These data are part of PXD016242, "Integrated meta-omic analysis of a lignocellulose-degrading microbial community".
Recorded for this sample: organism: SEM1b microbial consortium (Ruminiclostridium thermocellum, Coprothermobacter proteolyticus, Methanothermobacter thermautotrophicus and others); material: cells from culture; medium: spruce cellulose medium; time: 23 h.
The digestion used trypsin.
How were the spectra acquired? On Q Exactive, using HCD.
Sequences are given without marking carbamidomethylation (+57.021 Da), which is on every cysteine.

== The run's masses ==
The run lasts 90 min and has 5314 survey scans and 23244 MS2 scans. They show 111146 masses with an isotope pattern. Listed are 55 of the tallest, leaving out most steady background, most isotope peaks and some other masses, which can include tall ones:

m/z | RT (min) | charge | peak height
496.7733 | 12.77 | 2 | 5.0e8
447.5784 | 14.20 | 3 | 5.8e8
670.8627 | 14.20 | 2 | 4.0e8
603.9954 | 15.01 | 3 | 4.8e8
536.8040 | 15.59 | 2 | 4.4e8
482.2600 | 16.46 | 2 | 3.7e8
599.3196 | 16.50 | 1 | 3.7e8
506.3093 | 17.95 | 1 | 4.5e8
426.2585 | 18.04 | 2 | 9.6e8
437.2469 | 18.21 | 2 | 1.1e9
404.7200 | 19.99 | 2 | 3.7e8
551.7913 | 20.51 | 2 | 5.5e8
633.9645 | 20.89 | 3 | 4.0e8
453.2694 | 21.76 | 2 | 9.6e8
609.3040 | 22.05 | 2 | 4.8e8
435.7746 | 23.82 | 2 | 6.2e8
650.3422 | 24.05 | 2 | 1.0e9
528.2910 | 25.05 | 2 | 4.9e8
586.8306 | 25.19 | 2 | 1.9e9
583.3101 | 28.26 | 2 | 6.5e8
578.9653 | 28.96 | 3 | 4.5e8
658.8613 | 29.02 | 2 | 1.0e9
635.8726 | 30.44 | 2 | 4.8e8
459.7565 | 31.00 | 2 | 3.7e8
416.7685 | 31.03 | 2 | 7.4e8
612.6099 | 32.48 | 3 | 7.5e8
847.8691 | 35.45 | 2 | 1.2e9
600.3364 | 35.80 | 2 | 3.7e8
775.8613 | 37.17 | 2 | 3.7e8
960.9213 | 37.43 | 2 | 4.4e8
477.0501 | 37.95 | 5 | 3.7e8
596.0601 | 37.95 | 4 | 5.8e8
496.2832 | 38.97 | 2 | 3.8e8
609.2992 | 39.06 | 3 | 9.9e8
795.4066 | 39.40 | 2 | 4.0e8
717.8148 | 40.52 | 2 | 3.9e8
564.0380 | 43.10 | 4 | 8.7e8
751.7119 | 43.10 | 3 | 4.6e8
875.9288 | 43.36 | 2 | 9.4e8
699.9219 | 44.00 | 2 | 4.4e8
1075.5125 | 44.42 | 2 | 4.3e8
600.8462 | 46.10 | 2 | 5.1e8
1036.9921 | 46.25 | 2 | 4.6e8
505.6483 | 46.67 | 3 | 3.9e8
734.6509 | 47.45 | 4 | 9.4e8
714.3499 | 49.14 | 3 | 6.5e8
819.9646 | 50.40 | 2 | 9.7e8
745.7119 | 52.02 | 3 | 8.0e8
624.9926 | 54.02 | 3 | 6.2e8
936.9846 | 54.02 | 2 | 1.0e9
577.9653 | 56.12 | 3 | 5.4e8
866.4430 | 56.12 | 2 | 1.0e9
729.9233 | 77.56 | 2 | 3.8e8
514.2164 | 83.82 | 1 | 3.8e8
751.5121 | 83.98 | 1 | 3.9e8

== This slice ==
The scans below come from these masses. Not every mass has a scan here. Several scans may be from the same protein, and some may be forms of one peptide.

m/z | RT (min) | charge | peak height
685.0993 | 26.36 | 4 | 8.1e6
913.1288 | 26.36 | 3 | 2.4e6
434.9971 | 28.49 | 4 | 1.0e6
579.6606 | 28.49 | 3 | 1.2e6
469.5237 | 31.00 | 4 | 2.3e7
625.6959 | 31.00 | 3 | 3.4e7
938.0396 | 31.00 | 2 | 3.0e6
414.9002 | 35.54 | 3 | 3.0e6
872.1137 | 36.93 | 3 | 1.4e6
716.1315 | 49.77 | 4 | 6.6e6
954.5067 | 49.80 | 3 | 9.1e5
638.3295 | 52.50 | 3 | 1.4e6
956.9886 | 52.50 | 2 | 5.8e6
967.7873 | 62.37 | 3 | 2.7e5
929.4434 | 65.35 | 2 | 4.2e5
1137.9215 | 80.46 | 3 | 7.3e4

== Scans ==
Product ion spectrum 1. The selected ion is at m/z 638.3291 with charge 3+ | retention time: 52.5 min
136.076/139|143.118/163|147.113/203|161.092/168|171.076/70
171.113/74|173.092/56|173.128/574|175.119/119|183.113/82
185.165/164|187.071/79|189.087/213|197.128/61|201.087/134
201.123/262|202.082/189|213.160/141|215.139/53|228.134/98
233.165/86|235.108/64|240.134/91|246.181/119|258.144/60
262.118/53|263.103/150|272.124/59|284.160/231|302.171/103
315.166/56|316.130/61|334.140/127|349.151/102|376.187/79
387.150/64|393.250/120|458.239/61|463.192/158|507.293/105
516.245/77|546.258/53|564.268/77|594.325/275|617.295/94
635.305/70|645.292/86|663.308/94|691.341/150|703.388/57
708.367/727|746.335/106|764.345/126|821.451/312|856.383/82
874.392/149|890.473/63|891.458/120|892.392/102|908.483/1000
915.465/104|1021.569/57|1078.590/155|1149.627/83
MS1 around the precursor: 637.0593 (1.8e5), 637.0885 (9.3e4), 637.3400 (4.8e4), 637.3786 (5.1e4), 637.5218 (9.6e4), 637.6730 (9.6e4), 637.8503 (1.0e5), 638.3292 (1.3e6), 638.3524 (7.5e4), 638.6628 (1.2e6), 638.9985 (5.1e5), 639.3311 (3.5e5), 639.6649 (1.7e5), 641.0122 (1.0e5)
Rank 1: TSIFDAEAGISLNSNFVK
How sure: almost certain
From: Glyceraldehyde-3-phosphate dehydrogenase (Cthe_0137, A3DBP9, Acetivibrio thermocellus)
Peak annotations:
y8	908.483
y6	708.367
int SI-CO	173.128
y7	821.451
y5	594.325
int SI	201.123
b3-H2O	284.160
b2	189.087
y1	147.113
int NS	202.082
a2	161.092
int GI-CO	143.118
int NSNF	463.192
y10	1078.590
y6-NH3	691.341
int FD	263.103
b9-H2O	874.392
int AE	201.087
int FDA	334.140
b7	764.345
y8-NH3	891.458
y3	393.250
y2	246.181
b7-H2O	746.335
y4	507.293
b3	302.171
int SNF	349.151
int LN	228.134
b6-H2O	617.295
int GIS-H2O	240.134
y11	1149.627
int SI-H2O	183.113
int IFD	376.187
int DA	187.071
b5	564.268
int GI	171.113
b6	635.305
b2-H2O	171.076
int FD-CO	235.108
int DAEA	387.150
y8-H2O	890.473
y3²⁺	197.128
int GIS	258.144
int AEA	272.124
y9	1021.569
int SLN	315.166
int AE-CO	173.092
int NF	262.118
b5-H2O	546.258

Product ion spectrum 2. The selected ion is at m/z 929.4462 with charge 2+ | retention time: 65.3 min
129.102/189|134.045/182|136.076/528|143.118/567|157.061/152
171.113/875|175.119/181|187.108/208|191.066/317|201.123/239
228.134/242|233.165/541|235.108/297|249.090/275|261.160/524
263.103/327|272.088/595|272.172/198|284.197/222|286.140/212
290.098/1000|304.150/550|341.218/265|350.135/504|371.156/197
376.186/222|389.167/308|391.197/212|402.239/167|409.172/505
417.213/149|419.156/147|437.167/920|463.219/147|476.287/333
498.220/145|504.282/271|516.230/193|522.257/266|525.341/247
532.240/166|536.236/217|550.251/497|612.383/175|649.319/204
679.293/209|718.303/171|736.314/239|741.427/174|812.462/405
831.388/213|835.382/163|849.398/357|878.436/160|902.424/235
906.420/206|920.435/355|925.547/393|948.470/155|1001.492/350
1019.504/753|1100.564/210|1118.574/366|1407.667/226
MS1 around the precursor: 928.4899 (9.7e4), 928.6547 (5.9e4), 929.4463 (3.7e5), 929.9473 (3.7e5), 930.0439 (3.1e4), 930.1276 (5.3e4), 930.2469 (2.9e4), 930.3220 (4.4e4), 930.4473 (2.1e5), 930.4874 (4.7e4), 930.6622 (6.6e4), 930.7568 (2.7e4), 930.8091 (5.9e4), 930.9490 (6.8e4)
Rank 1: GILGYTEDAVVSSDFIGD
How sure: almost certain
From: Glyceraldehyde-3-phosphate dehydrogenase (Cthe_0137, A3DBP9, Acetivibrio thermocellus)
Peak annotations:
int SSD	290.098
int SSDF	437.167
b2	171.113
b10	1019.504
int SSD-H2O	272.088
a2	143.118
y3	304.150
immonium Y	136.076
int SDF	350.135
b11	1118.574
b8	849.398
b9	920.435
b10-H2O	1001.492
a5	476.287
y2	191.066
int VSSD	389.167
b5	504.282
b4	341.218
b9-H2O	902.424
b14	1407.667
b3	284.197
int DFI	376.186
b8-H2O	831.388
y3-H2O	286.140
b11-H2O	1100.564
y1	134.045
int SDFI	463.219

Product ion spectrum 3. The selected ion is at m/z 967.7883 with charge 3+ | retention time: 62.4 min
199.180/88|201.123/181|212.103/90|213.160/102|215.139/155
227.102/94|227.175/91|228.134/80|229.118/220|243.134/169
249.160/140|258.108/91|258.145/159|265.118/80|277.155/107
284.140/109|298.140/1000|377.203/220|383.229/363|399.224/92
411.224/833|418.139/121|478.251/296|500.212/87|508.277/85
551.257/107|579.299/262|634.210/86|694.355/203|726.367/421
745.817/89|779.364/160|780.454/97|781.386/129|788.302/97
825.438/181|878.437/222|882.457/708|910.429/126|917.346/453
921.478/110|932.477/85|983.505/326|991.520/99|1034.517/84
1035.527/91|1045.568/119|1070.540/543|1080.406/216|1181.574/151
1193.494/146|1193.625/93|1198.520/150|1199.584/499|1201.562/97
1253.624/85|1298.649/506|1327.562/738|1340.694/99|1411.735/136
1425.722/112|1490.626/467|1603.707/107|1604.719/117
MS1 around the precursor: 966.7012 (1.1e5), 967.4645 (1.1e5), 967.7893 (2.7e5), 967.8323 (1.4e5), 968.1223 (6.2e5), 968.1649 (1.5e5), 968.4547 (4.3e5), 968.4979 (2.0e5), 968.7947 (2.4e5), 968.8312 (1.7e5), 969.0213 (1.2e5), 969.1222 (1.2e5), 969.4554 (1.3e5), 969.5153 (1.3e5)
Rank 1: PAEIPWSECGAEYIVESTGVFTTTEK
How sure: almost certain
From: Glyceraldehyde-3-phosphate dehydrogenase (Cthe_0137, A3DBP9, Acetivibrio thermocellus)
Peak annotations:
b3	298.140
b4	411.224
b12	1327.562
y8	882.457
y10	1070.540
y12	1298.649
y11	1199.584
b13	1490.626
y6	726.367
a4	383.229
y9	983.505
y4	478.251
y5	579.299
y3	377.203
int VE	229.118
b6	694.355
y7	825.438
int VE-CO	201.123
int EI	243.134
y2-H2O	258.145
int EI-CO	215.139
y11-H2O	1181.574
b11	1198.520
int YI-CO	249.160
y13	1411.735
b7	781.386
b8	910.429
int ECGA	418.139
b14 iso1	1604.719
int PW	284.140
int YI	277.155
b14	1603.707
int IV	213.160
int GAE	258.108
int PWSE	500.212
b5	508.277

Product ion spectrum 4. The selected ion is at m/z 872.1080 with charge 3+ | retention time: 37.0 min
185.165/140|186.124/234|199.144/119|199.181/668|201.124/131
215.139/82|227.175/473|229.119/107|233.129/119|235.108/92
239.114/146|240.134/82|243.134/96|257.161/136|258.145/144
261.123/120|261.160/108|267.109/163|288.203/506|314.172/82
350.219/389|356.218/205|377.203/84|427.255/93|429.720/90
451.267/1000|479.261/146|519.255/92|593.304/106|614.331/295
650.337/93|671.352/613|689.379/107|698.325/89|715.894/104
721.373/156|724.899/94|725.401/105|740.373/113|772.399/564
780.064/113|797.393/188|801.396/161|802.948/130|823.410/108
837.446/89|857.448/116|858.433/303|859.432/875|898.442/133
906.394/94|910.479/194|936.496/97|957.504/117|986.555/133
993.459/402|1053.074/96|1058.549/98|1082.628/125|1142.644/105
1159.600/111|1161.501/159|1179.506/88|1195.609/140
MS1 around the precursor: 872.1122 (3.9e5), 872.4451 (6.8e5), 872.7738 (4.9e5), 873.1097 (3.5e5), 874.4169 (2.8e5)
Rank 1: VIHENFGIVEGLM(+15.99)TTVHATTATQ(+0.98)K
How sure: more likely than not
From: Glyceraldehyde-3-phosphate dehydrogenase (Cthe_0137, A3DBP9, Acetivibrio thermocellus), if the peptide is right
Peak annotations:
a4	451.267
b3	350.219
y8	858.433
b8	910.479
b7	797.393
y22³⁺	801.396
y7	721.373
b4	479.261
y2-H2O	258.145
a2	185.165
b11	1195.609
y9	957.504
b6	740.373
y11	1159.600
b5	593.304
y10	1058.549
y6	650.337
y8²⁺	429.720
y3	377.203
b4²⁺	240.134

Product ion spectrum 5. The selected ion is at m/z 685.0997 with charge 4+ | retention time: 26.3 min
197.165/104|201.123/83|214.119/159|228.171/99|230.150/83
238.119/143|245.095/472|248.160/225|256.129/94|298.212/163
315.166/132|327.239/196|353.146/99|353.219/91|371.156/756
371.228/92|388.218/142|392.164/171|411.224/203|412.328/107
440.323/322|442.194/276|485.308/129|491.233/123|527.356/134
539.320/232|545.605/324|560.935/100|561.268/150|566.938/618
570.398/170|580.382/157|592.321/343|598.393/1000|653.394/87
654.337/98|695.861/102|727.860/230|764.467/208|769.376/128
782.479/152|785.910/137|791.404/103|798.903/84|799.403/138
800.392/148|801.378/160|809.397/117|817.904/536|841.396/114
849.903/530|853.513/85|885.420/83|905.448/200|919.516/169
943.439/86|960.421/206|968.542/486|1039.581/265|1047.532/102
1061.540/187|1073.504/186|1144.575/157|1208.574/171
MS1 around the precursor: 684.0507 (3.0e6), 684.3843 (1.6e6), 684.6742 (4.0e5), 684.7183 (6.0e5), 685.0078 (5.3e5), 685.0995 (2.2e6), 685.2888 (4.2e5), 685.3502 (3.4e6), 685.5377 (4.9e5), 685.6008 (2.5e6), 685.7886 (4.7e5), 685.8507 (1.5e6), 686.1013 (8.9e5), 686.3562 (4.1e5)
Rank 1: KVVISAPSADAPM(+15.99)FVM(+15.99)GVNHDKYTK
How sure: almost certain
From: Glyceraldehyde-3-phosphate dehydrogenase (Cthe_0137, A3DBP9, Acetivibrio thermocellus)
Peak annotations:
b6	598.393
int PSAD	371.156
y14³⁺	566.938
y14-CH4SO²⁺	817.904
y14²⁺	849.903
b10	968.542
int PM(+15.99)	245.095
b4	440.323
int PSADA	442.194
b11	1039.581
y4	539.320
y12²⁺	727.860
y2	248.160
b8-H2O	764.467
y3	411.224
y7	905.448
b3	327.239
y9	1061.540
y10	1208.574
int PM(+15.99)F	392.164
a6	570.398
y13²⁺	801.378
int VN	214.119
y10-CH4SO	1144.575
b6-H2O	580.382
b8	782.479
int SAP-H2O	238.119
b5	527.356
y13-CH4SO²⁺	769.376
int PM(+15.99)FV	491.233
y14-NH3²⁺	841.396
a4	412.328
y6	791.404
y12-CH4SO²⁺	695.861
b2	228.171
int SAP	256.129
int VISA	371.228
b9	853.513
int IS	201.123
y15²⁺	885.420
y2-H2O	230.150

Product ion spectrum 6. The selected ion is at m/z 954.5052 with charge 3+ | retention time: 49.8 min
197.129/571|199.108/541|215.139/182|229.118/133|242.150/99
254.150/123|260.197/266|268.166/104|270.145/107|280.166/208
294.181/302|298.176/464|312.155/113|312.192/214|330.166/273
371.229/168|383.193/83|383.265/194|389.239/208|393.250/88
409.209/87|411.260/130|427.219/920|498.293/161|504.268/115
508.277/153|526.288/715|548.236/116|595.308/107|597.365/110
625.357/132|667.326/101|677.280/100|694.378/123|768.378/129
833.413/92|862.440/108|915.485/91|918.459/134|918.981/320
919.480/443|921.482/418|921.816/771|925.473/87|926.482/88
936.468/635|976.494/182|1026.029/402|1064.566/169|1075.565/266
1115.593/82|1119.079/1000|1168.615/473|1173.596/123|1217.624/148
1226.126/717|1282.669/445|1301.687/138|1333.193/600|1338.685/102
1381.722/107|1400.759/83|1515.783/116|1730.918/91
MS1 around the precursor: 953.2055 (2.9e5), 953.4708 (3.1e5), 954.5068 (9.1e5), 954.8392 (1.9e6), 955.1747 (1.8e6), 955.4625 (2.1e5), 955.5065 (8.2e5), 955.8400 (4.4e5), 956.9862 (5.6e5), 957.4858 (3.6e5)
Rank 1: VPTLDVSVVDLTCRLEKPATYDEIK
How sure: almost certain
From: Glyceraldehyde-3-phosphate dehydrogenase (Cthe_0137, A3DBP9, Acetivibrio thermocellus)
Peak annotations:
y19²⁺	1119.079
int PTLD	427.219
y24³⁺ iso1	921.816
y21²⁺	1226.126
b5	526.288
y8	936.468
y23²⁺	1333.193
b2	197.129
int PT	199.108
y20²⁺	1168.615
b3	298.176
y22²⁺	1282.669
y15²⁺ iso1	919.480
y24³⁺	921.482
y17²⁺	1026.029
y15²⁺	918.981
int PTL-H2O	294.181
int TLD	330.166
y2	260.197
y18²⁺	1075.565
int PTL	312.192
b3-H2O	280.166
y3	389.239
a4	383.265
y16²⁺	976.494
int TL	215.139
y9	1064.566
y3-H2O	371.229
a5	498.293
b5-H2O	508.277
y21-NH3²⁺	1217.624
y8-H2O	918.459
int LD	229.118
b6	625.357
b4	411.260
y6	768.378
b7-H2O	694.378
int PATYD	548.236
y4	504.268
int TLD-H2O	312.155
a6	597.365
y14²⁺	862.440
int PAT	270.145
y24²⁺	1381.722
y5	667.326
int PATYDE	677.280
b4-H2O	393.250

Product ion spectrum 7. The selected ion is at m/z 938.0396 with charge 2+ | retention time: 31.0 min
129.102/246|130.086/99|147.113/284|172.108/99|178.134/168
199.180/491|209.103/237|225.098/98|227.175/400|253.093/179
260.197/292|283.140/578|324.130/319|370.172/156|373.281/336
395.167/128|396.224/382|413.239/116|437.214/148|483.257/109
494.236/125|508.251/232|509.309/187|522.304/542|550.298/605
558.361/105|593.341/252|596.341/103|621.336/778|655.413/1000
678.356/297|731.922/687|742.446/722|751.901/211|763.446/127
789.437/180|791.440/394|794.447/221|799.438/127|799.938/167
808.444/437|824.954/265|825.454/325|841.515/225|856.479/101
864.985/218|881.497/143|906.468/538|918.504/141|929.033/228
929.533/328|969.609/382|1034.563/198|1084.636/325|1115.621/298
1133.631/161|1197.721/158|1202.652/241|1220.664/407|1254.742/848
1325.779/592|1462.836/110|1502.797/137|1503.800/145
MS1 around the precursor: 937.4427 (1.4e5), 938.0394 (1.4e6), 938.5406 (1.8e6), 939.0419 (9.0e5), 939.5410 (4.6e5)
Rank 1: ILADHAGLDKVSPGQLIK
How sure: almost certain
From: 3-isopropylmalate dehydratase large subunit (leuC, A3DHI4, Acetivibrio thermocellus)
Peak annotations:
y6	655.413
y12	1254.742
b6	621.336
y7	742.446
y14²⁺	731.922
b5	550.298
y13	1325.779
int PGQ	283.140
a5	522.304
b9	906.468
a2	199.180
b16²⁺	808.444
b12	1220.664
b2	227.175
b8	791.440
y9	969.609
int PGQL	396.224
y3	373.281
precursor-NH3²⁺	929.533
y10	1084.636
y16²⁺ iso1	825.454
int ADH	324.130
b11-H2O	1115.621
b7	678.356
y2	260.197
y1	147.113
y16²⁺	824.954
a6	593.341
y1-H2O	129.102
b12-H2O	1202.652
int HA	209.103
precursor-H2O²⁺	929.033
y8	841.515
b17²⁺	864.985
b15²⁺	751.901
b10	1034.563
int PGQLI	509.309
y15²⁺	789.437
int DH	253.093
b16-NH3²⁺	799.938
b11	1133.631
y11	1197.721
int SPGQ	370.172
int LADH	437.214
b15 iso1	1503.800
y17²⁺	881.497
b15	1502.797
int ADHA	395.167
a8	763.446
b16-H2O²⁺	799.438
b4	413.239
y14	1462.836
y5	558.361
b17-NH3²⁺	856.479
y1-NH3	130.086
int DH-CO	225.098

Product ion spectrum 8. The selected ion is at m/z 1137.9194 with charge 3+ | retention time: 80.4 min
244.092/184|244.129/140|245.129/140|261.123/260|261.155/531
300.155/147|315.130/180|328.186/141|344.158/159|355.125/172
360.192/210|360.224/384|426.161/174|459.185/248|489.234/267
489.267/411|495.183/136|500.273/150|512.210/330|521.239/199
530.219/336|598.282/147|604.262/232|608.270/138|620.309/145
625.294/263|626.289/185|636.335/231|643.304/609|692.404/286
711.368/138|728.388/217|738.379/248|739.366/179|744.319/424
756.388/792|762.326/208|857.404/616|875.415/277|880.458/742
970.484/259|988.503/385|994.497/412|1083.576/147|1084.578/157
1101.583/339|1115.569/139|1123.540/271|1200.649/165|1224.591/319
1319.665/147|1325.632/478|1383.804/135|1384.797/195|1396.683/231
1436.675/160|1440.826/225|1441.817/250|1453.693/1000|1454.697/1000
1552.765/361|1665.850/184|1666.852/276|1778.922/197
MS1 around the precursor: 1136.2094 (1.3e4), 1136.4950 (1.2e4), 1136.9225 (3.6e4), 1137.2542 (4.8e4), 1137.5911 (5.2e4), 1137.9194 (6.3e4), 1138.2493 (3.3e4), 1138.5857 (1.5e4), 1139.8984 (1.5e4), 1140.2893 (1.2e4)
Rank 1: SQQDALLPYVEDGTIILVGATTENPFFEVNK selected as M+3
How sure: almost certain
From: Replication-associated recombination protein A (Cthe_0617, A3DD23, Acetivibrio thermocellus)
Peak annotations:
y13 iso1	1454.697
y13	1453.693
b7	756.388
y7	880.458
b6	643.304
y2	261.155
y11	1325.632
y8	994.497
y4	489.267
y3	360.224
y14	1552.765
b5	530.219
b5-H2O	512.210
y10	1224.591
y15 iso1	1666.852
y9	1123.540
y8-NH3²⁺	489.234
b6-H2O	625.294
int PY	261.123
b7-H2O	738.379
b4	459.185
int PYVED	604.262
y5	636.335
y12	1396.683
a7	728.388
int PYV	360.192
int PFFE	521.239
y16	1778.922
int QD	244.092
y15	1665.850
int QDA	315.130
b7-NH3	739.366
y13-NH3	1436.675
b3	344.158
int DAL	300.155
int PFFEV	620.309
int PF	245.129
y2-NH3	244.129
b10	1115.569

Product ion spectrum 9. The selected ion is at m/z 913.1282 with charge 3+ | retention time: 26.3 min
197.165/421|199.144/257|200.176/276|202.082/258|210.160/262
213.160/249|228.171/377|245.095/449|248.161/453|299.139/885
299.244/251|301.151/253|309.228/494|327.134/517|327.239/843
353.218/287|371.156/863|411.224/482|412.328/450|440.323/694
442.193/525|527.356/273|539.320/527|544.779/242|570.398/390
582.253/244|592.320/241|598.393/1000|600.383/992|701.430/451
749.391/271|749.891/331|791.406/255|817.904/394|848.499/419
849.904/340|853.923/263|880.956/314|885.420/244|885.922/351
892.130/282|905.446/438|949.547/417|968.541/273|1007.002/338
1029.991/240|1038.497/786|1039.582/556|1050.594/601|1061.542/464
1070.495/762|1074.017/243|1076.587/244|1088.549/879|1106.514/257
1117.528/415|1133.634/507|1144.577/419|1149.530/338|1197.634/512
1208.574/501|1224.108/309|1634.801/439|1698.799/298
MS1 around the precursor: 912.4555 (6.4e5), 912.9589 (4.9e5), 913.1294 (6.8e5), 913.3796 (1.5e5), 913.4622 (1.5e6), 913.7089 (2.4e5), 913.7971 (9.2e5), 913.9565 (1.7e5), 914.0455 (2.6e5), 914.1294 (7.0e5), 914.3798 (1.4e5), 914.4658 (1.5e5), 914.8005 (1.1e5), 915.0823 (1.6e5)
Same neutral mass as scan 5, in a different charge state and at about the same time. Recurring here: scan 5's y3, y4, y6, y7, y9, y10, y14²⁺ and y15²⁺.
Rank 1: KVVISAPSADAPM(+15.99)FVM(+15.99)GVNHDKYTK
How sure: almost certain
From: Glyceraldehyde-3-phosphate dehydrogenase (Cthe_0137, A3DBP9, Acetivibrio thermocellus)
Peak annotations:
b6	598.393
int PSAD	371.156
b3	327.239
y19-CH4SO²⁺	1038.497
y19²⁺	1070.495
b4	440.323
b11	1039.582
y4	539.320
int PSADA	442.193
y10	1208.574
b3-H2O	309.228
y3	411.224
y9	1061.542
y2	248.161
a4	412.328
y14-CH4SO	1634.801
y7	905.446
y10-CH4SO	1144.577
y21-CH4SO²⁺	1117.528
y14-CH4SO²⁺	817.904
a6	570.398
b2	228.171
y15²⁺ iso1	885.922
y14²⁺	849.904
y21²⁺	1149.530
y14	1698.799
a2	200.176
b10	968.541
b5	527.356
b2-H2O	210.160
y6	791.406
a3	299.244
y15²⁺	885.420

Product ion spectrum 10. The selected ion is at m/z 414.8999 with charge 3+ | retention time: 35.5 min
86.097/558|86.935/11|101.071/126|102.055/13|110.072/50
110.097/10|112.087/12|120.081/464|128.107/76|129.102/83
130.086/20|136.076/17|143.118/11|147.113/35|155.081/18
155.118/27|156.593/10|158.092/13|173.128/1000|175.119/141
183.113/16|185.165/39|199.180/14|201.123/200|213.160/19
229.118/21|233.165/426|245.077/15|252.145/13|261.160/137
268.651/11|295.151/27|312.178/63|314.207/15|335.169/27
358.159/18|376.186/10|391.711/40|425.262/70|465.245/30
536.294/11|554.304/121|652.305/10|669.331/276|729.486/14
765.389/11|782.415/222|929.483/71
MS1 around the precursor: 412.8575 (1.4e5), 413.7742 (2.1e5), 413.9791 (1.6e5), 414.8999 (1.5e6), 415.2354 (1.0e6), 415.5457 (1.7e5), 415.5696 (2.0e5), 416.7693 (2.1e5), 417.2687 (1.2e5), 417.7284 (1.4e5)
Rank 1: TVLFIDEIHR
How sure: almost certain
From: Replication-associated recombination protein A (Cthe_0617, A3DD23, Acetivibrio thermocellus)
Peak annotations:
a2	173.128
immonium L/I	86.097
immonium F	120.081
int LF-CO	233.165
y5	669.331
y6	782.415
b2	201.123
y1	175.119
int LF	261.160
y4	554.304
y7	929.483
y3	425.262
y2	312.178
immonium H	110.072
y6²⁺	391.711
int VL-CO	185.165
y7²⁺	465.245
y2-NH3	295.151
y5²⁺	335.169
int ID	229.118
int VL	213.160
int IDE	358.159
b2-H2O	183.113
int DE	245.077
b3	314.207
y1-NH3	158.092
immonium E	102.055
immonium R-NH3	112.087
y4-H2O	536.294
y4-H2O²⁺	268.651
y6-NH3	765.389
int FID	376.186
y5-NH3	652.305
y2²⁺	156.593

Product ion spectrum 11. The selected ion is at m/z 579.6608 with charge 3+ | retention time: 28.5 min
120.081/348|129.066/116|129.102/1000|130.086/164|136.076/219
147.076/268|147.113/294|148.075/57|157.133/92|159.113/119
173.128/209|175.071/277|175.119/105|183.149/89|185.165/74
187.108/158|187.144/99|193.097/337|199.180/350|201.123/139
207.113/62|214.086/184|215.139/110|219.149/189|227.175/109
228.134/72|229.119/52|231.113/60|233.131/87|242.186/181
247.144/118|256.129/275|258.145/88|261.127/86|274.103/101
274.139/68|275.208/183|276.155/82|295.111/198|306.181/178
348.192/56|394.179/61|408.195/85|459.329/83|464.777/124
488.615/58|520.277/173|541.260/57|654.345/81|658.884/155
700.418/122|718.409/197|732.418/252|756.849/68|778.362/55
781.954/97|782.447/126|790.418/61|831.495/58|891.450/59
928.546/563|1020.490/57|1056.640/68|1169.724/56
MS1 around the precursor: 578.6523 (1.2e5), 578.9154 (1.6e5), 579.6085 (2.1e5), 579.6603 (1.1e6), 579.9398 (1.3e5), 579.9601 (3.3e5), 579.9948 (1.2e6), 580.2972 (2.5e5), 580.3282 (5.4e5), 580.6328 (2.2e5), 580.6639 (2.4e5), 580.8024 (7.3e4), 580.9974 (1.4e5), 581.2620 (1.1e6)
Rank 1: SSVFM(+15.99)LKPLGSDAIKK
How sure: almost certain
From: Replication-associated recombination protein A (Cthe_0617, A3DD23, Acetivibrio thermocellus)
Peak annotations:
y1-H2O	129.102
y9	928.546
immonium F	120.081
y1	147.113
b2	175.071
b3-H2O	256.129
a2	147.076
y13²⁺	732.418
y7	718.409
y2	275.208
y1-NH3	130.086
y12²⁺	658.884
y9²⁺	464.777
y13-CH4SO²⁺	700.418
int SDA	274.103
y14²⁺	781.954
int LGS	258.145
int FM(+15.99)L	408.195
y4	459.329
b3	274.139
y10	1056.640
int VFM(+15.99)	394.179
y8	831.495
y13³⁺	488.615
int PLGSDA	541.260
y11	1169.724

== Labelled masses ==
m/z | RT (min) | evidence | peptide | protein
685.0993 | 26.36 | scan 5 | KVVISAPSADAPM(+15.99)FVM(+15.99)GVNHDKYTK | Glyceraldehyde-3-phosphate dehydrogenase (A3DBP9)
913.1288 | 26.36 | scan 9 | KVVISAPSADAPM(+15.99)FVM(+15.99)GVNHDKYTK | Glyceraldehyde-3-phosphate dehydrogenase (A3DBP9)
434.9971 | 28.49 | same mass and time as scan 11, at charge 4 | SSVFM(+15.99)LKPLGSDAIKK | Replication-associated recombination protein A (A3DD23)
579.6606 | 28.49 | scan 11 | SSVFM(+15.99)LKPLGSDAIKK | Replication-associated recombination protein A (A3DD23)
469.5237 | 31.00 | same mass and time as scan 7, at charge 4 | ILADHAGLDKVSPGQLIK | leuC
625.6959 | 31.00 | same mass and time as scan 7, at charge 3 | ILADHAGLDKVSPGQLIK | leuC
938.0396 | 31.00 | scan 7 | ILADHAGLDKVSPGQLIK | leuC
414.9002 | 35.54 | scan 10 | TVLFIDEIHR | Replication-associated recombination protein A (A3DD23)
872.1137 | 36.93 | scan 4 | VIHENFGIVEGLM(+15.99)TTVHATTATQ(+0.98)K (uncertain) | Glyceraldehyde-3-phosphate dehydrogenase (A3DBP9), if the peptide is right
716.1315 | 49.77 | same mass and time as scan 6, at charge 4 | VPTLDVSVVDLTCRLEKPATYDEIK | Glyceraldehyde-3-phosphate dehydrogenase (A3DBP9)
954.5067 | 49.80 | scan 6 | VPTLDVSVVDLTCRLEKPATYDEIK | Glyceraldehyde-3-phosphate dehydrogenase (A3DBP9)
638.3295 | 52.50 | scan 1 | TSIFDAEAGISLNSNFVK | Glyceraldehyde-3-phosphate dehydrogenase (A3DBP9)
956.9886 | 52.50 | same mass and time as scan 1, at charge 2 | TSIFDAEAGISLNSNFVK | Glyceraldehyde-3-phosphate dehydrogenase (A3DBP9)
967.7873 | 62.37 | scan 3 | PAEIPWSECGAEYIVESTGVFTTTEK | Glyceraldehyde-3-phosphate dehydrogenase (A3DBP9)
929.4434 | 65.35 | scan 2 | GILGYTEDAVVSSDFIGD | Glyceraldehyde-3-phosphate dehydrogenase (A3DBP9)
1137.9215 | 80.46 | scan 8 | SQQDALLPYVEDGTIILVGATTENPFFEVNK selected as M+3 | Replication-associated recombination protein A (A3DD23)

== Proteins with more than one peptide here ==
- Scans 1, 2, 3, 5, 6 and 9: 5 peptides of Glyceraldehyde-3-phosphate dehydrogenase (Cthe_0137, A3DBP9, Acetivibrio thermocellus). These scans cover residues 81-106, 117-141, 234-258, 271-288 and 291-308 of its 336 residues. Scan 4 may belong here too.
- Scans 8, 10 and 11: 3 peptides of Replication-associated recombination protein A (Cthe_0617, A3DD23, Acetivibrio thermocellus). These scans cover residues 101-110, 114-144 and 150-165 of its 432 residues.